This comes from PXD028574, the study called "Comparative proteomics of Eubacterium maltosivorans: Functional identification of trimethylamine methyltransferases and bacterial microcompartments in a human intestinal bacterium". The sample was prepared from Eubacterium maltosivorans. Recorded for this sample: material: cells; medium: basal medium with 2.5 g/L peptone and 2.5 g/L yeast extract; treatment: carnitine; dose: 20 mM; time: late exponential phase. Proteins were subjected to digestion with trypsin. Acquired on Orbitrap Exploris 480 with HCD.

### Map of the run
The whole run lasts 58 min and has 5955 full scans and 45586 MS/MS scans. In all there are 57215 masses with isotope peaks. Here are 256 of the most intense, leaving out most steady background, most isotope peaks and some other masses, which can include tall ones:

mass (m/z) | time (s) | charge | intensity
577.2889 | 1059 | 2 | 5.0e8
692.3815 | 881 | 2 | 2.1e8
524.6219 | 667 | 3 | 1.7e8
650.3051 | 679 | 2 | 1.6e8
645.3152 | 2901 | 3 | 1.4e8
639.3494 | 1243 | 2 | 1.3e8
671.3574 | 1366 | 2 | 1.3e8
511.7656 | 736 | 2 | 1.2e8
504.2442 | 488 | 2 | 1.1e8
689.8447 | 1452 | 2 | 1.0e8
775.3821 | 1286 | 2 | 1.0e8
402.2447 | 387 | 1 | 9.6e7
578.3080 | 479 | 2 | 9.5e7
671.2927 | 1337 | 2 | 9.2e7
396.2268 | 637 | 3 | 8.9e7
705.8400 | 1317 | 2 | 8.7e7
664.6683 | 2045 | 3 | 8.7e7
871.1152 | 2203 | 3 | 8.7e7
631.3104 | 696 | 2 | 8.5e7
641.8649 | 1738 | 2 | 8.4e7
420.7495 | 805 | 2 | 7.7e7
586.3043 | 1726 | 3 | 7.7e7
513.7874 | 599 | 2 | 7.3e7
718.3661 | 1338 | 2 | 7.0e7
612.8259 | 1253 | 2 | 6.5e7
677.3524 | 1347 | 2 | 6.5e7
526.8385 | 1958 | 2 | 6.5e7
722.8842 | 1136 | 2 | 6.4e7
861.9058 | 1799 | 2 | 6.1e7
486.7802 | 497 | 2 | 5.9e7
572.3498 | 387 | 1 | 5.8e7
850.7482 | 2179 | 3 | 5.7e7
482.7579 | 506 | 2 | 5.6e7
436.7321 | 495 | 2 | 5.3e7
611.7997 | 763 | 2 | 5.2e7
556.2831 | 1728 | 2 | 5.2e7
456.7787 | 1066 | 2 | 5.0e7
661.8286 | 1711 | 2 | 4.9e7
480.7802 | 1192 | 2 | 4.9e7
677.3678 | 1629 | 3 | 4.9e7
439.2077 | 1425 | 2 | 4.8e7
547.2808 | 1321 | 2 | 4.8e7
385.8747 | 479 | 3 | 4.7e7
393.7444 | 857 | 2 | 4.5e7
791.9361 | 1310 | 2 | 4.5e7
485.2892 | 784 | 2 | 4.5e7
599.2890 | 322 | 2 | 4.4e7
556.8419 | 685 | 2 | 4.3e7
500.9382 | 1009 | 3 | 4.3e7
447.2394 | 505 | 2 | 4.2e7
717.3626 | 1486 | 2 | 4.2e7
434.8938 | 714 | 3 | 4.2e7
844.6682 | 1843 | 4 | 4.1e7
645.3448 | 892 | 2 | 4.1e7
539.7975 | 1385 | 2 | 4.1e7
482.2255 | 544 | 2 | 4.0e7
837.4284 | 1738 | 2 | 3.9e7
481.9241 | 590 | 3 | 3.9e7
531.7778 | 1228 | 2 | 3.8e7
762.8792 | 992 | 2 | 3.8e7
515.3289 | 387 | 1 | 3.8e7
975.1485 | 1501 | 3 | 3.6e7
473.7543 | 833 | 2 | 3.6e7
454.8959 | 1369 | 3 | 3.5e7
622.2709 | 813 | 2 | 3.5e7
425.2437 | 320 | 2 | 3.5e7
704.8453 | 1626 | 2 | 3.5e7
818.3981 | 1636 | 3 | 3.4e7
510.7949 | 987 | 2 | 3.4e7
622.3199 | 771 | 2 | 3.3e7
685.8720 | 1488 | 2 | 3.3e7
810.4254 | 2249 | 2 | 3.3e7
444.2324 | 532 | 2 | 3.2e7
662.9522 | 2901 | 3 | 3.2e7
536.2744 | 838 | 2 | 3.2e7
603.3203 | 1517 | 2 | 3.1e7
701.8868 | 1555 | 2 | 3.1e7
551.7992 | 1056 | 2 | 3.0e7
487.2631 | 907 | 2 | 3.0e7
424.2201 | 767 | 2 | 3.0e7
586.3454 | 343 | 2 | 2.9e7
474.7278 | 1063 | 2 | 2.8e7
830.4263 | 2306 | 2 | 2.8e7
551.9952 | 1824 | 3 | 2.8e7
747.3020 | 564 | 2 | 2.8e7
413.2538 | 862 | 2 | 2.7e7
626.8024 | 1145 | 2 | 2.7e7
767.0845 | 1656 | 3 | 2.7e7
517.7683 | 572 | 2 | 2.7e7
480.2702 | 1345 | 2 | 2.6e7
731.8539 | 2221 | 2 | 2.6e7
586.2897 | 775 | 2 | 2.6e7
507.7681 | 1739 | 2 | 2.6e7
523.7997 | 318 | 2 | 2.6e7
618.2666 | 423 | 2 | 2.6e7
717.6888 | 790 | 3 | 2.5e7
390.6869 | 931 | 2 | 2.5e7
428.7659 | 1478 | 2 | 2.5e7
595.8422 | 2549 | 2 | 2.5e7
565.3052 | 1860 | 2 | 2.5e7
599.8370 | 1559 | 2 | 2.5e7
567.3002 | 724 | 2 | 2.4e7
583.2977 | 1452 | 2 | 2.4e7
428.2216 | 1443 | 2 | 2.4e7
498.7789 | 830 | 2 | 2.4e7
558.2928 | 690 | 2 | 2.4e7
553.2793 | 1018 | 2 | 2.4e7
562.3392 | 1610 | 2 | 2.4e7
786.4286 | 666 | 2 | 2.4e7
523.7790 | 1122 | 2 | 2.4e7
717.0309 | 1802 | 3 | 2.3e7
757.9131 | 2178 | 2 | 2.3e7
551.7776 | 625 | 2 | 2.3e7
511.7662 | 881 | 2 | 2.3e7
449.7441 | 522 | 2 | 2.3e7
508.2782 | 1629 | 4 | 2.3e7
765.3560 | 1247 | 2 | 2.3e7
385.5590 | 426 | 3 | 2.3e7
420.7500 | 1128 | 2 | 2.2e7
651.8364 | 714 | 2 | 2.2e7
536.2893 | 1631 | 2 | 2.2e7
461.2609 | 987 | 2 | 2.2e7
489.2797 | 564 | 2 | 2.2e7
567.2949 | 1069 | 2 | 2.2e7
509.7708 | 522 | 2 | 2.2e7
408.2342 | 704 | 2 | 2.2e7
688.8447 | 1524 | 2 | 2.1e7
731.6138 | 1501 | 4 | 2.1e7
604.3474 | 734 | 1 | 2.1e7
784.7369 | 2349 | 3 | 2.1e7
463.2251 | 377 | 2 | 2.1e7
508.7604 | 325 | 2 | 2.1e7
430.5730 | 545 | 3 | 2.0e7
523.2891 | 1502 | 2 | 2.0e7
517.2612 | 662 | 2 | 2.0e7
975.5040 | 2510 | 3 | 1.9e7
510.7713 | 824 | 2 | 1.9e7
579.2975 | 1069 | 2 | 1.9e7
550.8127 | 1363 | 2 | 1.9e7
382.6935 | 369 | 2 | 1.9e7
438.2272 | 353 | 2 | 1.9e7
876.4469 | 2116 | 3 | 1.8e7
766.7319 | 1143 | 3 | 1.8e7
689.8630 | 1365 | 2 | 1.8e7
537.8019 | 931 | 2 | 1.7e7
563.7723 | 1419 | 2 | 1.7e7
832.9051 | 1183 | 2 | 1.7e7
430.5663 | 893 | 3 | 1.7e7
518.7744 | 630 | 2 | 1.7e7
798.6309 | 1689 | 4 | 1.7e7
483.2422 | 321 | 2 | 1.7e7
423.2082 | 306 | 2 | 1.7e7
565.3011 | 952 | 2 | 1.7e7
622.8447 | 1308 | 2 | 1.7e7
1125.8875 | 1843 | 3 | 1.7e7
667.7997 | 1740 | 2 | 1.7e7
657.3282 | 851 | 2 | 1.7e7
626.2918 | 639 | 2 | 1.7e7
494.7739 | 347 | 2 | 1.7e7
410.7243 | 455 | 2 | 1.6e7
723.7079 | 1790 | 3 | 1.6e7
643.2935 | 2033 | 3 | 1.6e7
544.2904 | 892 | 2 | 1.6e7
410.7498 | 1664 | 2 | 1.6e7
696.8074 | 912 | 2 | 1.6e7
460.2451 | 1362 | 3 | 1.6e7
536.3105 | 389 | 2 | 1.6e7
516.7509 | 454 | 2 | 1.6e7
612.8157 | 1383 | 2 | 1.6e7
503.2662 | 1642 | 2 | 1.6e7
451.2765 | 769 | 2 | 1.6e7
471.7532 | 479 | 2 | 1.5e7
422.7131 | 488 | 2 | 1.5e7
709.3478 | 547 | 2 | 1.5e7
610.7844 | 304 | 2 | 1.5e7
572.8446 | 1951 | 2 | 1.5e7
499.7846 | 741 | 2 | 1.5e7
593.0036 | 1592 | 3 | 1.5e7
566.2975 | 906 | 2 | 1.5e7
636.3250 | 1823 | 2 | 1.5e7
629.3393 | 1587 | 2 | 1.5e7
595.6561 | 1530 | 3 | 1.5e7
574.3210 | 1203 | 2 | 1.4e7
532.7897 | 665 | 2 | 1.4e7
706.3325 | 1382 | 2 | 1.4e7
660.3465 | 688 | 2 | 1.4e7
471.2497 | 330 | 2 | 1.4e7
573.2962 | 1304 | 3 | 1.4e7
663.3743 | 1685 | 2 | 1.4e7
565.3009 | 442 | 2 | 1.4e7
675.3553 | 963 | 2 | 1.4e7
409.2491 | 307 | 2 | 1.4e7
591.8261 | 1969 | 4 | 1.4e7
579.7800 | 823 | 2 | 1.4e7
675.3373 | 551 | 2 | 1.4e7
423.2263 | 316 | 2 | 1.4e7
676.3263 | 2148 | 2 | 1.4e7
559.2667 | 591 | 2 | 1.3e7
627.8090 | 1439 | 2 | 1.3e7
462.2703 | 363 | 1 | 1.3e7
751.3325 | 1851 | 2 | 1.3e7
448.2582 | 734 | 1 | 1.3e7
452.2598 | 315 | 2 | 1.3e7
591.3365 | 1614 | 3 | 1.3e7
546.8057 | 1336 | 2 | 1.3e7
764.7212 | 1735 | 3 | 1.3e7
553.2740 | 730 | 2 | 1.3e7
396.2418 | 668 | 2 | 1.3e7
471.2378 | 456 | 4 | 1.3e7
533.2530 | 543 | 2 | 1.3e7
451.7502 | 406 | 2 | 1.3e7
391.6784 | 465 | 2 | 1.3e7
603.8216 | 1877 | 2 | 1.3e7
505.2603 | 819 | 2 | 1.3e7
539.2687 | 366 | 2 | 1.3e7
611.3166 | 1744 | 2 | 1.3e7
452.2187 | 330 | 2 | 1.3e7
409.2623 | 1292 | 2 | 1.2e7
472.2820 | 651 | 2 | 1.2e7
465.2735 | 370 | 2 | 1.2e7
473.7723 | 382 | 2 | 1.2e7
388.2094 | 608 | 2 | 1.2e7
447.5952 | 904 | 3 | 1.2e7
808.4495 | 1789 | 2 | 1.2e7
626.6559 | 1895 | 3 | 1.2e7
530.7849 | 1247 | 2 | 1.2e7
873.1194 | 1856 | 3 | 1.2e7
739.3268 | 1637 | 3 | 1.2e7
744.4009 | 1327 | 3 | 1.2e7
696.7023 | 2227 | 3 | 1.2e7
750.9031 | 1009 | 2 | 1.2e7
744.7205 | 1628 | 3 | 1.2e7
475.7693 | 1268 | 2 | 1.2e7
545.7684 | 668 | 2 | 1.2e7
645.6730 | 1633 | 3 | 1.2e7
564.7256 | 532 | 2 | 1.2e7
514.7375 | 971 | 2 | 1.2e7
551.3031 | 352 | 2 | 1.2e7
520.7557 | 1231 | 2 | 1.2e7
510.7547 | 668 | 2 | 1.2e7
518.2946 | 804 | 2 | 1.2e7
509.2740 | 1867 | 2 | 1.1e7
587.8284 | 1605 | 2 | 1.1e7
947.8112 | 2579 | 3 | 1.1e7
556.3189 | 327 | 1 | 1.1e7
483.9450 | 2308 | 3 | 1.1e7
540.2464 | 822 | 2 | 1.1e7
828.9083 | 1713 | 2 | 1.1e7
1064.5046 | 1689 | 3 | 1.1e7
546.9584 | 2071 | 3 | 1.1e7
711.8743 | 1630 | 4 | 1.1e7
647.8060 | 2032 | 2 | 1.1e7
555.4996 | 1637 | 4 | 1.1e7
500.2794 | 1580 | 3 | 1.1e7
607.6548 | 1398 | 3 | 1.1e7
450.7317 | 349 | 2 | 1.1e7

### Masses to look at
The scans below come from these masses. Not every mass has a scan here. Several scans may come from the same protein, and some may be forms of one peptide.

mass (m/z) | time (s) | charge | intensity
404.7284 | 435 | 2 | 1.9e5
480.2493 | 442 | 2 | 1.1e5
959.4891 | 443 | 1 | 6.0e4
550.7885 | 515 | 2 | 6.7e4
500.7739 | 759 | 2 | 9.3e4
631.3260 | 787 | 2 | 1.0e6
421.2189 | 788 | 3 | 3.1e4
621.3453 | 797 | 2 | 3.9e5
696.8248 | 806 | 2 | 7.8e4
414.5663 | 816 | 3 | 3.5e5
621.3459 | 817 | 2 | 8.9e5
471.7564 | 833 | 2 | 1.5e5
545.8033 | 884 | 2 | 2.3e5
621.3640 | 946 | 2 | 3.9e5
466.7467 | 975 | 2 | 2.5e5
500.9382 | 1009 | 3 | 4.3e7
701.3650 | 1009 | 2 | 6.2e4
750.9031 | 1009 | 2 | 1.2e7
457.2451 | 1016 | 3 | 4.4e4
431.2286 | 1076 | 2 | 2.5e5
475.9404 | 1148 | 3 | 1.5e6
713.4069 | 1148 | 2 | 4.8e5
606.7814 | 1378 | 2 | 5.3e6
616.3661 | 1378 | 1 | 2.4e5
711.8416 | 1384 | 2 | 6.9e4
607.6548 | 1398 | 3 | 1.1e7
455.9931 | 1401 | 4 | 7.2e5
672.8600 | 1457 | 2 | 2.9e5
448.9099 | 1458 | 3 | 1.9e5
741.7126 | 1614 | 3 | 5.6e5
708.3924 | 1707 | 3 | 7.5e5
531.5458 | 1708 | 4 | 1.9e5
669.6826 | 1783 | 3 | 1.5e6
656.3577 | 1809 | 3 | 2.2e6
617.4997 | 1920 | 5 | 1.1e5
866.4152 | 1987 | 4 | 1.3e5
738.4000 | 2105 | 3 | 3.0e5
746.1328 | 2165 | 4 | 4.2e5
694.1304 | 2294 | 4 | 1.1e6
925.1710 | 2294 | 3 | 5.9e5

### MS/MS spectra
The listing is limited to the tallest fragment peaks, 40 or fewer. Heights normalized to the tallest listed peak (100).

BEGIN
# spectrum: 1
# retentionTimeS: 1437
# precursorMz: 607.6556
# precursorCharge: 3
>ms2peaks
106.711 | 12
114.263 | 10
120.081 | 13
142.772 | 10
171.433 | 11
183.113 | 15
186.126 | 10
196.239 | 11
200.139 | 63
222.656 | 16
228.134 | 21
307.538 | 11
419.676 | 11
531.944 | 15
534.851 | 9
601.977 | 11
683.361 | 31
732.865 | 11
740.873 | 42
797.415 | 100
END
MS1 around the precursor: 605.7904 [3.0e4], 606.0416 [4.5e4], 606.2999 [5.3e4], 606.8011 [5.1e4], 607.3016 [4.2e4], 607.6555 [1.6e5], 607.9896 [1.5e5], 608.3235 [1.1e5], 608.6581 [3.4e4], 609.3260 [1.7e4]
Peak annotations:
a2 200.139
y3++ 222.656
b2 228.134
y13+++ 531.944
precursor-NH3+++ 601.977
y11++ 683.361
y12++ 740.873
y13++ 797.415
Suggested sequence: NILDEKYTVEGDLRR - 0.90

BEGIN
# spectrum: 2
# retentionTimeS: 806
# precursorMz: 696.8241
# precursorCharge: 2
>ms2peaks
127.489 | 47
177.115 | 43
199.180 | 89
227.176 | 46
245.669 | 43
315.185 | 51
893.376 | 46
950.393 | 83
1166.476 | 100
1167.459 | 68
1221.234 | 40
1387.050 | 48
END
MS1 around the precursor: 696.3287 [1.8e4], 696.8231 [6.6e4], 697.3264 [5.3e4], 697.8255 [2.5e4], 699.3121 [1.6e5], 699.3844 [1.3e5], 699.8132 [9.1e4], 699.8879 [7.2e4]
Peak annotations:
a2 199.180
b2 227.176
y8 893.376
y9 950.393
y11 1166.476
Suggested sequence: ILSEGEMADNASR - 0.90

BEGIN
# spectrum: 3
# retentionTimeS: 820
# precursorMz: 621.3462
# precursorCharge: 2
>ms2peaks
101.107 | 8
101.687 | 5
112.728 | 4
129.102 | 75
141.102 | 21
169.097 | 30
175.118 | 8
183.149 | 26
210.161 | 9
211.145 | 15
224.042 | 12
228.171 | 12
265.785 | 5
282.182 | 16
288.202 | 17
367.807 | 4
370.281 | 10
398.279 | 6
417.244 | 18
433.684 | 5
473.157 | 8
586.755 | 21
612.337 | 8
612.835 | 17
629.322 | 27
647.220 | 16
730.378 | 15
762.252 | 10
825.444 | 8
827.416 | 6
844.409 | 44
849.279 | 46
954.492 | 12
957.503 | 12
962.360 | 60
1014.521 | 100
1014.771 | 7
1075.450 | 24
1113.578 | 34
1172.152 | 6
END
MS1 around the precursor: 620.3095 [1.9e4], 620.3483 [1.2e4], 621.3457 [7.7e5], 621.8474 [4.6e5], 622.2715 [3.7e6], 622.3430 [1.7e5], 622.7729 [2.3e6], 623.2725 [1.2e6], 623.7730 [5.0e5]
Peak annotations:
a1 101.107
y1 175.118
b2-H2O 210.161
b2-NH3 211.145
b2 228.171
y2 288.202
a4 370.281
b4 398.279
y3 417.244
precursor-H2O++ 612.337
precursor-NH3++ 612.835
y5 629.322
y6 730.378
b8 825.444
y7 844.409
b9 954.492
y8 957.503
y9 1014.521
y10 1113.578
Suggested sequence: KVGINTPDELR - 0.99

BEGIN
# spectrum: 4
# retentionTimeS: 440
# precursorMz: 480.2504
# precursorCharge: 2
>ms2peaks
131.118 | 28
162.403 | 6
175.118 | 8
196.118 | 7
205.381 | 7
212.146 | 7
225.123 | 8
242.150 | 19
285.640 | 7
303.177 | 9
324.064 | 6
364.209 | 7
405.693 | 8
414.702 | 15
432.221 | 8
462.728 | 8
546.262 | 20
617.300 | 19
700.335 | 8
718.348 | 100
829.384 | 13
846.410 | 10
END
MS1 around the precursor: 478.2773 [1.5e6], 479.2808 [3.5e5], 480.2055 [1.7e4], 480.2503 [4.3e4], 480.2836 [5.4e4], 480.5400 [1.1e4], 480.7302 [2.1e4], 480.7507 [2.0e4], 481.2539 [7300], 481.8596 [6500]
Peak annotations:
y1 175.118
b2-NH3 225.123
b2 242.150
y2 303.177
y7-H2O++ 414.702
y3 432.221
y4 546.262
y5 617.300
y6-H2O 700.335
y6 718.348
y7-NH3 829.384
y7 846.410
Suggested sequence: LQTANEQR - 0.99

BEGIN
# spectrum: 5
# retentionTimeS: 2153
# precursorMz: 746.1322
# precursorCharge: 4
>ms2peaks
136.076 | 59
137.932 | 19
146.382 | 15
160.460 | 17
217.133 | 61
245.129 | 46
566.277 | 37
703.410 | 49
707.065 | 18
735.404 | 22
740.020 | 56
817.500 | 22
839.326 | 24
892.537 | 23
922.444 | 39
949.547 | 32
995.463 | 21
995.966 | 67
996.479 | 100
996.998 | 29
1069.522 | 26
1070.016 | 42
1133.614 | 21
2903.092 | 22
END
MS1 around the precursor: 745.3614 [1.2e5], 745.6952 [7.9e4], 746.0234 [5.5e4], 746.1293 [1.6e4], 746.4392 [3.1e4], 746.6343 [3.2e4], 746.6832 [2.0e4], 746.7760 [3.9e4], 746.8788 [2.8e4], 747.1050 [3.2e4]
Peak annotations: nothing assigned
Suggested sequence: not identified

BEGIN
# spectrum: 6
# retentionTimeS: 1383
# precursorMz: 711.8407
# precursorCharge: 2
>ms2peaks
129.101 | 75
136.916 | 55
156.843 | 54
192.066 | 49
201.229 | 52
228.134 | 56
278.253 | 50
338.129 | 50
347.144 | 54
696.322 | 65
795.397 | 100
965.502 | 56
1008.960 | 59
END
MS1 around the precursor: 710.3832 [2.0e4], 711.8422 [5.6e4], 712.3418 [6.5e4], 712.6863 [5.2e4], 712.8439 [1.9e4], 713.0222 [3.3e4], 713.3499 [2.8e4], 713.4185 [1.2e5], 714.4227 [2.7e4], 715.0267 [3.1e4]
Peak annotations:
y1-H2O 129.101
b2 228.134
y6 696.322
y7 795.397
y9 965.502
Suggested sequence: INDDGIVEDASFK - 0.90

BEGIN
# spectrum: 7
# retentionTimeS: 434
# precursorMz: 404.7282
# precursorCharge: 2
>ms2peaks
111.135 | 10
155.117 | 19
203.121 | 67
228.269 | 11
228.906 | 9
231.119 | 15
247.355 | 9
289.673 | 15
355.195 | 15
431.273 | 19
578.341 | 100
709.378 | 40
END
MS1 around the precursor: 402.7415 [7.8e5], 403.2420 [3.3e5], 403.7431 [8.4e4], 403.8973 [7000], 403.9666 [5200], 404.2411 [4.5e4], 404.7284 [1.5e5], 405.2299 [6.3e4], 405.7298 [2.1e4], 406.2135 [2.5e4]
Peak annotations:
a2 203.121
b2 231.119
y5++ 289.673
y6++ 355.195
y4 431.273
y5 578.341
y6 709.378
Suggested sequence: VMFAGKR - 0.98

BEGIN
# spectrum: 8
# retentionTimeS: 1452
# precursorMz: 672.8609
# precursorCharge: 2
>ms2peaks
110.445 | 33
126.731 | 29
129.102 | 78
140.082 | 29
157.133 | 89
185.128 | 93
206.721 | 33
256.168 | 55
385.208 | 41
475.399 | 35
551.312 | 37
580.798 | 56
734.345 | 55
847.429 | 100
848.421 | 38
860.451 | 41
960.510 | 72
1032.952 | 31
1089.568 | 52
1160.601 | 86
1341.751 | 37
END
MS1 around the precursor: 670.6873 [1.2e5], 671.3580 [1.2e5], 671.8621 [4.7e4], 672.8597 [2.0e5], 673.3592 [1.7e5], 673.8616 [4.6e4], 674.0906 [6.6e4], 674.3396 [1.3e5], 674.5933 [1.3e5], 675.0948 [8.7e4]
Peak annotations:
y1-H2O 129.102
a2 157.133
b2 185.128
b3 256.168
b4 385.208
y10++ 580.798
y6 734.345
y7 847.429
y8 960.510
y9 1089.568
y10 1160.601
Suggested sequence: ALAEILTEHGYK - 0.90

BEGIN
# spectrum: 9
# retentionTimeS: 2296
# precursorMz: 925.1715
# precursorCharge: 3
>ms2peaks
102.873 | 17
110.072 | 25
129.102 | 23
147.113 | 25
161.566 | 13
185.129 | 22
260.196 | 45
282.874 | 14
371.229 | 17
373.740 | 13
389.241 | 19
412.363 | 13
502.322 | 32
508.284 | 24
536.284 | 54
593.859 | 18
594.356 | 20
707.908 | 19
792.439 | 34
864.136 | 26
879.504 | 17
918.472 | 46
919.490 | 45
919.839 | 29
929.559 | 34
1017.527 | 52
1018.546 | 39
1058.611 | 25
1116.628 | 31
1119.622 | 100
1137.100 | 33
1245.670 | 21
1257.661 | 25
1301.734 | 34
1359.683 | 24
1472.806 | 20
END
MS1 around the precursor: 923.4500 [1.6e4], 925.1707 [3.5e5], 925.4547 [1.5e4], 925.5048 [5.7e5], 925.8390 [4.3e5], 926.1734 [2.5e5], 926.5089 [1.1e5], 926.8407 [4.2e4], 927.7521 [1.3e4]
Peak annotations:
imm H 110.072
y1-H2O 129.102
y1 147.113
b2 185.129
y2 260.196
y3-H2O 371.229
y3 389.241
y4 502.322
b5 536.284
y10++ 593.859
y10++ M+1 594.356
y12++ 707.908
b9 918.472
precursor-NH3+++ 919.490
y8 929.559
b10 1017.527
y9 1058.611
y20++ 1119.622
y22++ 1245.670
b23++ 1257.661
y11 1301.734
b13 1359.683
Suggested sequence: ALVDHPDAVVVNEIDKEQSIVLELK - 0.99

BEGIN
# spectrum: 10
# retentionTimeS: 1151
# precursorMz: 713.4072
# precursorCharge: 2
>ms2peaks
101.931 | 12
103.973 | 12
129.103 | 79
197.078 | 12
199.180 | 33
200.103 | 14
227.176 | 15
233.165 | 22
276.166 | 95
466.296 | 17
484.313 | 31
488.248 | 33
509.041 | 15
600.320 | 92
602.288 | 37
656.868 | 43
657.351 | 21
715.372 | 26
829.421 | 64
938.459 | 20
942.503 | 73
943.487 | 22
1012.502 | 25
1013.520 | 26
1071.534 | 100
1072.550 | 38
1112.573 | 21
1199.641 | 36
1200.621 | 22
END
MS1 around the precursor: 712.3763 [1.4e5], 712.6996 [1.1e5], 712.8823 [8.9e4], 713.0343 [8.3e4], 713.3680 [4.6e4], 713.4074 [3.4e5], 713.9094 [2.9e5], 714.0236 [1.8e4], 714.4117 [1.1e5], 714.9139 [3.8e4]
Peak annotations:
a2 199.180
b2 227.176
y2 276.166
b4-H2O 466.296
b4 484.313
y4 488.248
y10++ 600.320
y5 602.288
y11++ 656.868
y6 715.372
y7 829.421
y8 942.503
y9 1071.534
y10 1199.641
Suggested sequence: ILKELNINPDTR - 0.99

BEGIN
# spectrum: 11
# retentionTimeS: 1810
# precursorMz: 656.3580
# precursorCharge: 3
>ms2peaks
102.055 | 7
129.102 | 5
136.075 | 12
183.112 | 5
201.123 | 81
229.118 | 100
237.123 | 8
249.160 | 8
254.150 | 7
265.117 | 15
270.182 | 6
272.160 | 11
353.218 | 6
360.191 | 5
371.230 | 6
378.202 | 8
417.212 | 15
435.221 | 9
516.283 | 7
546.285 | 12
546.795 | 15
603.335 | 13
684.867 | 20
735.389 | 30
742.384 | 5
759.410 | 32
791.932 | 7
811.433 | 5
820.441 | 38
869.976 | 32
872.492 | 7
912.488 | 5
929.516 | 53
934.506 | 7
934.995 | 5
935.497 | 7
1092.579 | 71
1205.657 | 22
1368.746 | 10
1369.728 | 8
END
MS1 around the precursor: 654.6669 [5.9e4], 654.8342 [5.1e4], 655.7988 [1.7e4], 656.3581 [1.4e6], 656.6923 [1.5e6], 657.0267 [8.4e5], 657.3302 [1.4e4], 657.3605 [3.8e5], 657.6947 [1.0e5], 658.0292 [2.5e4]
Peak annotations:
imm E 102.055
y1-H2O 129.102
imm Y 136.075
a2 201.123
b2 229.118
int(TY-CO) 237.123
int(GLT-H2O) 254.150
int(TY) 265.117
int(VGL) 270.182
int(GLT) 272.160
int(LTY-H2O) 360.191
int(VGLT) 371.230
int(LTY) 378.202
int(GLTY) 435.221
y5 546.285
y10++ 546.795
y11++ 603.335
y12++ 684.867
y13++ 735.389
y7-NH3 742.384
y7 759.410
y14++ 791.932
y15-H2O++ 811.433
y15++ 820.441
y16++ 869.976
y8 872.492
y9-NH3 912.488
y9 929.516
y17++ 934.506
y10 1092.579
y11 1205.657
Suggested sequence: VEVGLTYIYGIGRPTSNK - 0.99

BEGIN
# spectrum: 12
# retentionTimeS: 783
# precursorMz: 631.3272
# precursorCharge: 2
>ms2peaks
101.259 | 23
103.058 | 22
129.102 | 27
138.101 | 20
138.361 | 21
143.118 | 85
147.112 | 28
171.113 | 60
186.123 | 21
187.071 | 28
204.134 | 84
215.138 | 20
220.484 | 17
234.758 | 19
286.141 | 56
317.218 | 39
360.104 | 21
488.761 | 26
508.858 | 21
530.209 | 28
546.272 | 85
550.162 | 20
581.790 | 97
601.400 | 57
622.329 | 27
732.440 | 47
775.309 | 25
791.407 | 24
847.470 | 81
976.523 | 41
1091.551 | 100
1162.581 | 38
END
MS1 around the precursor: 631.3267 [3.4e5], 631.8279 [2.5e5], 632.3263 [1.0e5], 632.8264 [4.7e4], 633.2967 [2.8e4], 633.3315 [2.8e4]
Peak annotations:
y1-H2O 129.102
a2 143.118
y1 147.112
b2 171.113
y2-H2O 186.123
int(AD) 187.071
y2 204.134
b3 286.141
y3 317.218
int(DED) 360.104
y9++ 488.761
b5 530.209
y10++ 546.272
y11++ 581.790
y6 601.400
precursor-H2O++ 622.329
y7 732.440
y8 847.470
y9 976.523
y10 1091.551
y11 1162.581
Suggested sequence: VADEDMGKVIGK - 0.99

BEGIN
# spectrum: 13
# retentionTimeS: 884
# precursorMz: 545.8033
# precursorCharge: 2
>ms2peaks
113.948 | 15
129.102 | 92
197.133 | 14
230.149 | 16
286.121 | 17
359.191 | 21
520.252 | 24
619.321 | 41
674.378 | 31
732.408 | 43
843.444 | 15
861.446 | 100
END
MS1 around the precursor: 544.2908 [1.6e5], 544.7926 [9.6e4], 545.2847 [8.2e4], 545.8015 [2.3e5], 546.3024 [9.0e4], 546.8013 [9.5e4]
Peak annotations:
b2 230.149
b3 359.191
y4 520.252
y5 619.321
y6 732.408
y7 861.446
Suggested sequence: TKELVEICR - 0.90

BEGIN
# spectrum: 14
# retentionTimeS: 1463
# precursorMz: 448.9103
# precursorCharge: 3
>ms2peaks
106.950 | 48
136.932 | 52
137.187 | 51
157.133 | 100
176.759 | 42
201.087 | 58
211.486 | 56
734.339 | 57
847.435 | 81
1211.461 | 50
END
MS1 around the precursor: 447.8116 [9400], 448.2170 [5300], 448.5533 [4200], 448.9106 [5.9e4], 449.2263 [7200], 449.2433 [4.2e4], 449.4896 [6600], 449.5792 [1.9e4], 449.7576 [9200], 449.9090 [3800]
Peak annotations:
a2 157.133
int(AE) 201.087
y6 734.339
y7 847.435
Suggested sequence: ALAEILTEHGYK - 0.60

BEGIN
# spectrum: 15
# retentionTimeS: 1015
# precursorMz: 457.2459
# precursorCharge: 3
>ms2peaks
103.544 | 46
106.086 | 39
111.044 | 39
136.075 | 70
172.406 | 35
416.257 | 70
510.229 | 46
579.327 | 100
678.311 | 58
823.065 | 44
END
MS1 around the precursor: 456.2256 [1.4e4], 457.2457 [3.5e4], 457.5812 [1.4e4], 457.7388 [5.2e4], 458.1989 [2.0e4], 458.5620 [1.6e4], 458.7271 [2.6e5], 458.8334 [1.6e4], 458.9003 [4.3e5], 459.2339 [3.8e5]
Peak annotations:
imm Y 136.075
y4 416.257
b5 510.229
y5 579.327
b7 678.311
Suggested sequence: VHTGDPAIYGAIR - 0.90

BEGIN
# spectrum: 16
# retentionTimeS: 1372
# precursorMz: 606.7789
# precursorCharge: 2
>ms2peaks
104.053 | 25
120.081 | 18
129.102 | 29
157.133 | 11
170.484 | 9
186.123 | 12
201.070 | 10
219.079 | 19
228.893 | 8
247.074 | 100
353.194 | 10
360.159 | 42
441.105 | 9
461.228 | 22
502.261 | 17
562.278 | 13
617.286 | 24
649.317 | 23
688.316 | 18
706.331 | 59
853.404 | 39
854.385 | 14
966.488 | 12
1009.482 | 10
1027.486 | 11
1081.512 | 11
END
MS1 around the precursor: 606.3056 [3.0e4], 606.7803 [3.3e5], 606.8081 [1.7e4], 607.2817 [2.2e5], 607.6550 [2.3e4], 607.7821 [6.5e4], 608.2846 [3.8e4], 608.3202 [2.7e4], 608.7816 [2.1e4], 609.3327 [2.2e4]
Peak annotations:
imm M 104.053
imm F 120.081
int(GK) 186.123
a2 219.079
b2 247.074
b3 360.159
y5 461.228
y6 562.278
y7 649.317
y8-H2O 688.316
y8 706.331
y9 853.404
y10 966.488
y11 1081.512
Suggested sequence: MDLFGSTGKADA - 0.99

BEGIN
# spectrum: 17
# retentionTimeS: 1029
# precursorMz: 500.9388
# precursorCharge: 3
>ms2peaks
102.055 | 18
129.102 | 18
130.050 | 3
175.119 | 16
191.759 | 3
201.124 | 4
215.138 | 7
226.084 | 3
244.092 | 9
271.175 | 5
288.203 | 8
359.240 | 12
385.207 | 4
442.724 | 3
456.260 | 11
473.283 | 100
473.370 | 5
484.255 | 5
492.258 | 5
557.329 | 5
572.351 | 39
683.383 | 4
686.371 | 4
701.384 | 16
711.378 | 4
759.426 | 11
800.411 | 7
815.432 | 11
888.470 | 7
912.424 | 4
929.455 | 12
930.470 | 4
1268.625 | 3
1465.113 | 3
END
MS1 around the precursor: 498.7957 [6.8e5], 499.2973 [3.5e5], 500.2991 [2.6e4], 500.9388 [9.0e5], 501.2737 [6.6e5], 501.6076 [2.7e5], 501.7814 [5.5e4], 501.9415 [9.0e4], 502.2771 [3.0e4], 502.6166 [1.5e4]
Peak annotations:
imm E 102.055
y1 175.119
int(LT) 215.138
int(EN-H2O) 226.084
int(EN) 244.092
y2-NH3 271.175
y2 288.203
y3 359.240
y4-NH3 456.260
y4 473.283
b5 557.329
y5 572.351
y6-H2O 683.383
b6 686.371
b7 800.411
y7 815.432
b8-NH3 912.424
b8 929.455
Suggested sequence: VKDLTENEVNALR - 0.90 / KVDLTENEVNALR - 0.05

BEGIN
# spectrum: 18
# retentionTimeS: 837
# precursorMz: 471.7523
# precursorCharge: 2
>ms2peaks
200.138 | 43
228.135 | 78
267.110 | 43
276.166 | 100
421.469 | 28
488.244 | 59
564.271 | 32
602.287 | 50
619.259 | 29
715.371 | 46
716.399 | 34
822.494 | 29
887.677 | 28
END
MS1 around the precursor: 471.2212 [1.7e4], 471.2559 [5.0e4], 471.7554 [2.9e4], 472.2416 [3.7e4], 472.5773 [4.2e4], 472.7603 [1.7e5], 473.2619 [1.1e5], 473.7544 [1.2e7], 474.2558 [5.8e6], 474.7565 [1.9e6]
Relative to scan 10, this peptide measures about 483.31 Da lighter. Shared peaks include that scan's y2, y4, y5 and y6.
Peak annotations:
a2 200.138
b2 228.135
y2 276.166
y4 488.244
y5 602.287
y6 715.371
Suggested sequence: LNINPDTR - 0.99

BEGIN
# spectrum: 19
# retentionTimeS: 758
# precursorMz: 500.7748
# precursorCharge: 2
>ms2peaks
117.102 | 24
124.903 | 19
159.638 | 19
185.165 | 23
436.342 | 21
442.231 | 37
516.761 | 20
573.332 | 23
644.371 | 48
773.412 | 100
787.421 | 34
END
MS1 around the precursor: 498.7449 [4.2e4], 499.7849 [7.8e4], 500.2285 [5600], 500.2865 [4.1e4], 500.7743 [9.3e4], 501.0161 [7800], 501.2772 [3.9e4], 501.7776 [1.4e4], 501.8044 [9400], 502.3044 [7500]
Peak annotations:
y8-H2O++ 442.231
y5 573.332
y6 644.371
y7 773.412
Suggested sequence: VQEAGLIDR - 0.90

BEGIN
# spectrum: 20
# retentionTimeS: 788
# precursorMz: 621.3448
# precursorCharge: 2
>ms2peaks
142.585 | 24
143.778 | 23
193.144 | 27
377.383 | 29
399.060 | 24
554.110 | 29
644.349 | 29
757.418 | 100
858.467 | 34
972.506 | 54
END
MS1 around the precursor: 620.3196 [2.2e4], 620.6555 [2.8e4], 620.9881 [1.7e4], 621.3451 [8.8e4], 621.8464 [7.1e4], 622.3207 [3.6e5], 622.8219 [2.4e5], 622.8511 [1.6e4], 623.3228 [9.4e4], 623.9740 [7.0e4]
Peak annotations:
y6 757.418
y7 858.467
y8 972.506
Suggested sequence: VGINTPDELRK - 0.90

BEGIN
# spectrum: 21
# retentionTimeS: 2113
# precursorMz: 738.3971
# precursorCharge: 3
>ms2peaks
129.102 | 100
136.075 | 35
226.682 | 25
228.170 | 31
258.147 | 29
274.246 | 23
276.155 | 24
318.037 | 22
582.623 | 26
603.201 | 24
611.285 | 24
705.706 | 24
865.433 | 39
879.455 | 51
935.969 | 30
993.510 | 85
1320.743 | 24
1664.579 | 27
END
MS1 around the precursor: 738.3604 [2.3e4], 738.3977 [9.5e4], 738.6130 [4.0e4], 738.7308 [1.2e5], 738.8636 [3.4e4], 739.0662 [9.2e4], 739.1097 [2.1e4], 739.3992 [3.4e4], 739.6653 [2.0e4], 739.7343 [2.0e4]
Peak annotations:
y1-H2O 129.102
b2 228.170
y2-H2O 258.147
y2 276.155
y15++ 879.455
y17++ 993.510
Suggested sequence: VKDLTENEVNALRNILDEK - 0.60

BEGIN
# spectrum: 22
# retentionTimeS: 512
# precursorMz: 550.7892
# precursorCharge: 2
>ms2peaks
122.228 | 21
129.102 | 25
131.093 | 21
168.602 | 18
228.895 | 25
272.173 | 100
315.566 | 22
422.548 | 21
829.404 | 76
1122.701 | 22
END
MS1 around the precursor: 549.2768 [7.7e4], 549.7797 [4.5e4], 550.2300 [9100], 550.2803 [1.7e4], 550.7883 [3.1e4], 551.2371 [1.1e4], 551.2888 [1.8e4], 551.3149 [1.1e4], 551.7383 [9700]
Peak annotations:
y2 272.173
b7 829.404
Suggested sequence: RLEDVTDPR - 0.60

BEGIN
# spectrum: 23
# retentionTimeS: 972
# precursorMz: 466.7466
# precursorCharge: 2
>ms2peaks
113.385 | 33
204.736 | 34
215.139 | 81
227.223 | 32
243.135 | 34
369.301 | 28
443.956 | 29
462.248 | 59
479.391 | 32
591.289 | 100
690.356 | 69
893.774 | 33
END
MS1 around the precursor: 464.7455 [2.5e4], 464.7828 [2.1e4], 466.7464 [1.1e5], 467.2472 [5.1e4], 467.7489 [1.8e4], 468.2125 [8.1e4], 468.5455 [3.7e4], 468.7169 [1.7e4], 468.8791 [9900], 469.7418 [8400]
Peak annotations:
a2 215.139
b2 243.135
y3 462.248
y4 591.289
y5 690.356
Suggested sequence: ELVEIC(pam)R - 0.70

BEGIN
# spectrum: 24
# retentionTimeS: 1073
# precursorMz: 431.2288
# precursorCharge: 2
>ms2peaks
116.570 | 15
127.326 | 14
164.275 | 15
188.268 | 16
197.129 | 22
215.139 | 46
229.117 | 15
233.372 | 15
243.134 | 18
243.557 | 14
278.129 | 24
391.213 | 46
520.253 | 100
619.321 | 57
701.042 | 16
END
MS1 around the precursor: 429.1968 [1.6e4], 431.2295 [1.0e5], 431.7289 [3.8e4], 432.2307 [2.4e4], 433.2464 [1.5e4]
Peak annotations:
a2 215.139
int(VE) 229.117
b2 243.134
y2 278.129
y3 391.213
y4 520.253
y5 619.321
Suggested sequence: ELVEICR - 0.99

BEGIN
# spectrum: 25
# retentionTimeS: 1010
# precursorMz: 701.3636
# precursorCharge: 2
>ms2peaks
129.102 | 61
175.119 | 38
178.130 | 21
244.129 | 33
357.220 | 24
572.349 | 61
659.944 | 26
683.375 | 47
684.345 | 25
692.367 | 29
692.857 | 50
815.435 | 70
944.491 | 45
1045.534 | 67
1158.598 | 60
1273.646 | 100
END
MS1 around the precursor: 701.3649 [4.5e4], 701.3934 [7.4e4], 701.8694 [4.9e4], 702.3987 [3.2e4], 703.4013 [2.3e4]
Against scan 17, the neutral mass is about 99.08 Da lighter. The two peak together, so the shorter may have broken off the longer in the ion source. Recurring here: scan 17's y1, y5 and y7.
Peak annotations:
y1 175.119
b2 244.129
b3 357.220
y5 572.349
y6-H2O 683.375
precursor-H2O++ 692.367
precursor-NH3++ 692.857
y7 815.435
y8 944.491
y9 1045.534
y10 1158.598
y11 1273.646
Suggested sequence: KDLTENEVNALR - 0.90

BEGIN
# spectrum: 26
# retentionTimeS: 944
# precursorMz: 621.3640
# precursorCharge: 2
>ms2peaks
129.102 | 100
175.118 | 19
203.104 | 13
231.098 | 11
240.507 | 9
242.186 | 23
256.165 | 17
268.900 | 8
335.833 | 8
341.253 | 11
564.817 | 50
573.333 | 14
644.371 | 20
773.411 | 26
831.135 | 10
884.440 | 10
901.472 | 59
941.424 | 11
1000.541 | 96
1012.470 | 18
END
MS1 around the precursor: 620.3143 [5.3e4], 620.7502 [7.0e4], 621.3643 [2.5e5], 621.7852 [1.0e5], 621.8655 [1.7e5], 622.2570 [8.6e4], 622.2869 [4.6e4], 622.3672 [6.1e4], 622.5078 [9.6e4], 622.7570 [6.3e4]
Compared with scan 19, the neutral mass is about 241.18 Da heavier. Shared peaks include that scan's y5, y6 and y7.
Peak annotations:
y1 175.118
b2 242.186
b3 341.253
y10++ 564.817
y5 573.333
y6 644.371
y7 773.411
y8-NH3 884.440
y8 901.472
y9 1000.541
Suggested sequence: IKVQEAGLIDR - 0.99

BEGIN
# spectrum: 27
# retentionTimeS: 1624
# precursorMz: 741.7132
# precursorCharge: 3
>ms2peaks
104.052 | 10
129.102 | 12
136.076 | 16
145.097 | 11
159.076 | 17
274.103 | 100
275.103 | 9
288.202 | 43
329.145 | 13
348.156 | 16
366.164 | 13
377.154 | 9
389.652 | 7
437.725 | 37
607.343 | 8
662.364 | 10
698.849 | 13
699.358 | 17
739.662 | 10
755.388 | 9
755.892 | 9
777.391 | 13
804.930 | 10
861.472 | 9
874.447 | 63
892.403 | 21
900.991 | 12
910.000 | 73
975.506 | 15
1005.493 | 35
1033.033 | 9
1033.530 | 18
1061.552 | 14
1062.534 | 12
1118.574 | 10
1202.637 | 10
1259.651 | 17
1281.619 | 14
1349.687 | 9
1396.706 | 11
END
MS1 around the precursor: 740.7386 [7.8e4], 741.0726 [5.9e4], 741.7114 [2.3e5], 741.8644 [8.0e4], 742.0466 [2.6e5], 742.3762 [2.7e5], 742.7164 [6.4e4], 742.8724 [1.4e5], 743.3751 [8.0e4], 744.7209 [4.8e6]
Peak annotations:
imm M 104.052
y1-H2O 129.102
b2 159.076
b3 274.103
y7++ 437.725
y5 662.364
y13++ 698.849
y14++ 755.388
y14++ M+1 755.892
y6 777.391
y15++ 804.930
y16++ 861.472
y7 874.447
y17-H2O++ 900.991
y17++ 910.000
y18++ 975.506
y19++ 1033.033
y19++ M+1 1033.530
y20++ 1061.552
y11 1202.637
y12 1259.651
b14 1349.687
y13 1396.706
Suggested sequence: TGDMPLVLHGGTGIPDEMVRK - 0.99

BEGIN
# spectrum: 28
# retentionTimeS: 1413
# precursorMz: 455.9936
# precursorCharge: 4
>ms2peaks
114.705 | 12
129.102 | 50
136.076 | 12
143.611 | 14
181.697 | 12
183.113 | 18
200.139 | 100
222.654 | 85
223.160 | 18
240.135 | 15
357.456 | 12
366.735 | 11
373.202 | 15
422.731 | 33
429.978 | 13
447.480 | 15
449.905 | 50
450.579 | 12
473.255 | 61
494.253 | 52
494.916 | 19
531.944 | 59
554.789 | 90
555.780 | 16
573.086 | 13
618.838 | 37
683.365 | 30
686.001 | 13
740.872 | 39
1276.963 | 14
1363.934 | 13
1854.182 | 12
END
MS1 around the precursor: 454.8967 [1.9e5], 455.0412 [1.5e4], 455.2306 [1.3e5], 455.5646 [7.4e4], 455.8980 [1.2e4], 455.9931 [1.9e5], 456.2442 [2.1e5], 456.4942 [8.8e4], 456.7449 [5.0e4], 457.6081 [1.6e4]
Same neutral mass as scan 1, at another charge and at about the same time. Recurring here: scan 1's y3++, y11++, y12++ and y13+++.
Peak annotations:
imm Y 136.076
a2 200.139
y3++ 222.654
y6++ 373.202
y7++ 422.731
y8++ 473.255
y12+++ 494.253
y13+++ 531.944
y9++ 554.789
y10++ 618.838
y11++ 683.365
y12++ 740.872
Suggested sequence: NILDEKYTVEGDLRR - 0.99

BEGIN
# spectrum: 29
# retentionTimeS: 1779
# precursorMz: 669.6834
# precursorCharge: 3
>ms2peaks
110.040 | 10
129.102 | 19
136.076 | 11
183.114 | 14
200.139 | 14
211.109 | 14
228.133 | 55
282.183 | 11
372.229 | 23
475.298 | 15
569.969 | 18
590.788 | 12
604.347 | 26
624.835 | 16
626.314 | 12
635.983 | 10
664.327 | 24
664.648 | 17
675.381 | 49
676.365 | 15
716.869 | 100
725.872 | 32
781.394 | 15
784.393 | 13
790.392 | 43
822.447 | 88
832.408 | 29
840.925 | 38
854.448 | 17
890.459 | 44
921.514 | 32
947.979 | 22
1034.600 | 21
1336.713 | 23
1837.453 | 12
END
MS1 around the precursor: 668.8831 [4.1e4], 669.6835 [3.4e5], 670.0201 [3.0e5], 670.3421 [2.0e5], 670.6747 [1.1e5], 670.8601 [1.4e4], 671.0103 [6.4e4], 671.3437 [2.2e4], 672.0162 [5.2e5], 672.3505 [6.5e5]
Peak annotations:
y1-H2O 129.102
a2 200.139
b2-NH3 211.109
b2 228.133
y4 475.298
y5 604.347
y6 675.381
y7 822.447
y14-NH3++ 832.408
y14++ 840.925
y15++ 890.459
y8 921.514
y9 1034.600
y11 1336.713
Suggested sequence: INVNTEC(pam)QLVFAEATRK - 0.70

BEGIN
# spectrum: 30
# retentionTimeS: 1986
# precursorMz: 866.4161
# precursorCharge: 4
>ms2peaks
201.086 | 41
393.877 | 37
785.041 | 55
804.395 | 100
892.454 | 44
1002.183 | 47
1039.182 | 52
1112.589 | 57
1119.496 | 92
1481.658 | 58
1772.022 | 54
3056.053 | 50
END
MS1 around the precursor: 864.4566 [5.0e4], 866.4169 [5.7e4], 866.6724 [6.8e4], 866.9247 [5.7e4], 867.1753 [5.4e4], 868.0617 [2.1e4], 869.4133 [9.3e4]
Peak annotations:
int(EA) 201.086
y6 804.395
b12 1112.589
y21++ 1119.496
y13 1481.658
Suggested sequence: GKGLSLEAEVGAIGGEEDGVIGTGEFADPEEC(pam)KK - 0.35

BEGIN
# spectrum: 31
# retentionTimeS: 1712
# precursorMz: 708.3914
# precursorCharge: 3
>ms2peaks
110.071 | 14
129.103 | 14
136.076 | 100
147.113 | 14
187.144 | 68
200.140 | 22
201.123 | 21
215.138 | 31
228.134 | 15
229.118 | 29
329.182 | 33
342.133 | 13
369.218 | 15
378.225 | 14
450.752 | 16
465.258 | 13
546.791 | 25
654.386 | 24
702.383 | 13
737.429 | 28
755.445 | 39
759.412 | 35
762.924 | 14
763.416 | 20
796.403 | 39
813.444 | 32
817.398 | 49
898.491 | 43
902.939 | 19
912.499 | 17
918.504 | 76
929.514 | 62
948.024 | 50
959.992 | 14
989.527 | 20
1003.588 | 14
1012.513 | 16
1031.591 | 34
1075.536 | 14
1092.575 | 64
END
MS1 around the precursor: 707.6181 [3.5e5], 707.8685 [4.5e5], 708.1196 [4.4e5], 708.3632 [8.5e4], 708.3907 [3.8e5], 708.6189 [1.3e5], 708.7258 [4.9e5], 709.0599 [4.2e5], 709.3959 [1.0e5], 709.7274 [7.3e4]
Relative to scan 11, the neutral mass is about 156.10 Da heavier. The peaks in common include scan 11's y7, y9, y10 and y10++. Moved by the same mass: that scan's y5 to 702.383 (y6 here).
Peak annotations:
y1-H2O 129.103
imm Y 136.076
y1 147.113
int(LT-CO) 187.144
int(VE-CO) 201.123
int(LT) 215.138
int(GIG) 228.134
int(VE) 229.118
b7-H2O++ 369.218
b7++ 378.225
b8-H2O++ 450.752
y9++ 465.258
y10++ 546.791
b6 654.386
y6 702.383
b7-H2O 737.429
b7 755.445
y7 759.412
y9-NH3 912.499
b8 918.504
y9 929.514
a9 1003.588
b9 1031.591
y10-NH3 1075.536
y10 1092.575
Suggested sequence: RVEVGLTYIYGIGRPTSNK - 0.90

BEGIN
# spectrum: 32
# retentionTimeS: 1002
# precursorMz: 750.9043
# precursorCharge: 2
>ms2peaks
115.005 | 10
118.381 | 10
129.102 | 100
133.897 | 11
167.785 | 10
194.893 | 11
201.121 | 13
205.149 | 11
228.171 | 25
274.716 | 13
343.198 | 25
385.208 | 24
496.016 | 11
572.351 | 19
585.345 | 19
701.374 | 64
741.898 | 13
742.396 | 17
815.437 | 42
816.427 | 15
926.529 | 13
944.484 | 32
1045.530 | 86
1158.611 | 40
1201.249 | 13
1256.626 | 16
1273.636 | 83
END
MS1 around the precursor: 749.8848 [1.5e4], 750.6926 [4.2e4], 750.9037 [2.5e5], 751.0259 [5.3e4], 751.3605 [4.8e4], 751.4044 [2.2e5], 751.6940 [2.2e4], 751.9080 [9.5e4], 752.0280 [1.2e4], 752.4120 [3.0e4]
Compared with scan 25, this peptide measures about 99.08 Da heavier. The two peak together, so the shorter may have broken off the longer in the ion source. Shared peaks include scan 25's y5, y7, y8, y9, y10 and y11.
Peak annotations:
b2 228.171
b3 343.198
y5 572.351
y12++ 701.374
precursor-H2O++ 741.898
precursor-NH3++ 742.396
y7 815.437
y8 944.484
y9 1045.530
y10 1158.611
y11-NH3 1256.626
y11 1273.636
Suggested sequence: VKDLTENEVNALR - 0.99

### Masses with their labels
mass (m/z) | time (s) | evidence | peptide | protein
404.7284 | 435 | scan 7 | VMFAGKR | V-type ATP synthase subunit C (A0A4P9C4P4)
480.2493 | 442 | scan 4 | LQTANEQR | fba
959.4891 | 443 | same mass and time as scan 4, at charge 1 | LQTANEQR | fba
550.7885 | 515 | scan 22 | RLEDVTDPR (uncertain) | V-type ATP synthase subunit C (A0A4P9C4P4), if the peptide is right
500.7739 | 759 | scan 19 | VQEAGLIDR | V-type ATP synthase subunit C (A0A4P9C4P4)
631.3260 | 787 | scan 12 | VADEDMGKVIGK | khpA
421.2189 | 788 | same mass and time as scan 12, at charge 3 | VADEDMGKVIGK | khpA
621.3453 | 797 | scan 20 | VGINTPDELRK | Competence protein TfoX (A0A4P9CCL5)
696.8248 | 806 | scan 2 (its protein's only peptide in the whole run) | ILSEGEMADNASR | mutS2 (rests on one peptide)
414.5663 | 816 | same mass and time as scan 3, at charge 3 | KVGINTPDELR | Competence protein TfoX (A0A4P9CCL5)
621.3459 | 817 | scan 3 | KVGINTPDELR | Competence protein TfoX (A0A4P9CCL5)
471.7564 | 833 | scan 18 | LNINPDTR | rpsM
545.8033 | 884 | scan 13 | TKELVEICR | fba
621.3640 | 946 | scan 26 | IKVQEAGLIDR | V-type ATP synthase subunit C (A0A4P9C4P4)
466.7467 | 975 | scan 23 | ELVEIC(pam)R (uncertain) | fba, if the peptide is right
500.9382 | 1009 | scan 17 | VKDLTENEVNALR | rpsM
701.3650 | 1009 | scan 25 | KDLTENEVNALR | rpsM
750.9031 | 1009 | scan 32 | VKDLTENEVNALR | rpsM
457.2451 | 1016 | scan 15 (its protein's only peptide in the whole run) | VHTGDPAIYGAIR | cobM (rests on one peptide)
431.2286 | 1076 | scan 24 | ELVEICR | fba
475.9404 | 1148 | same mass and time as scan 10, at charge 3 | ILKELNINPDTR | rpsM
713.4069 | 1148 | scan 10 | ILKELNINPDTR | rpsM
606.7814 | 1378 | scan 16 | MDLFGSTGKADA | fba
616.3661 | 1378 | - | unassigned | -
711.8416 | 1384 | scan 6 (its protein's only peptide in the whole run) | INDDGIVEDASFK | nifU (rests on one peptide)
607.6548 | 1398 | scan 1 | NILDEKYTVEGDLRR | rpsM
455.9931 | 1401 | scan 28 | NILDEKYTVEGDLRR | rpsM
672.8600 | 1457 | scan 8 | ALAEILTEHGYK | XRE family transcriptional regulator (A0A4P9C6M6)
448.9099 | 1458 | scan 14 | ALAEILTEHGYK (uncertain) | XRE family transcriptional regulator (A0A4P9C6M6), if the peptide is right
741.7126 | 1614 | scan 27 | TGDMPLVLHGGTGIPDEMVRK | fba
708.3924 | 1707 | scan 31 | RVEVGLTYIYGIGRPTSNK | rpsM
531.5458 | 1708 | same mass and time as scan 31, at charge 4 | RVEVGLTYIYGIGRPTSNK | rpsM
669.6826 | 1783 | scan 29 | INVNTEC(pam)QLVFAEATRK (uncertain) | fba, if the peptide is right
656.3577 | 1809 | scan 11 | VEVGLTYIYGIGRPTSNK | rpsM
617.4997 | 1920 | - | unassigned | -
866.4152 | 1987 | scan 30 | GKGLSLEAEVGAIGGEEDGVIGTGEFADPEEC(pam)KK (only a guess) | fba, if the peptide is right
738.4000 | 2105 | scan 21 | VKDLTENEVNALRNILDEK (uncertain) | rpsM, if the peptide is right
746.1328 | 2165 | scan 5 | unassigned | -
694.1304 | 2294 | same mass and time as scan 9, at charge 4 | ALVDHPDAVVVNEIDKEQSIVLELK | khpA
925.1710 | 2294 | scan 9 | ALVDHPDAVVVNEIDKEQSIVLELK | khpA

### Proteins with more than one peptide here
- Scans 1, 10, 11, 17, 18, 25, 28, 31 and 32: 7 peptides of Small ribosomal subunit protein uS13 (rpsM, A0A4P9C8H4). These scans cover residues 14-72 of its 122 residues. Scan 21 may belong here too.
- Scans 3 and 20: 2 peptides of Competence protein TfoX (CPZ25_019325, A0A4P9CCL5). These scans cover residues 26-37 of its 92 residues.
- Scans 4, 13, 16, 24 and 27: 5 peptides of Fructose-1,6-bisphosphate aldolase, class II (fba, A0A4P9CD99). These scans cover residues 34-41, 118-126, 199-219 and 278-289 of its 289 residues. Scans 23, 29 and 30 may belong here too.
- Scans 7, 19 and 26: 3 peptides of V-type ATP synthase subunit C (CPZ25_003370, A0A4P9C4P4). These scans cover residues 13-23 and 304-310 of its 323 residues. Scan 22 may belong here too.
- Scans 9 and 12: 2 peptides of RNA-binding protein KhpA (khpA, A0A4P9CD44). These scans cover residues 11-47 of its 76 residues.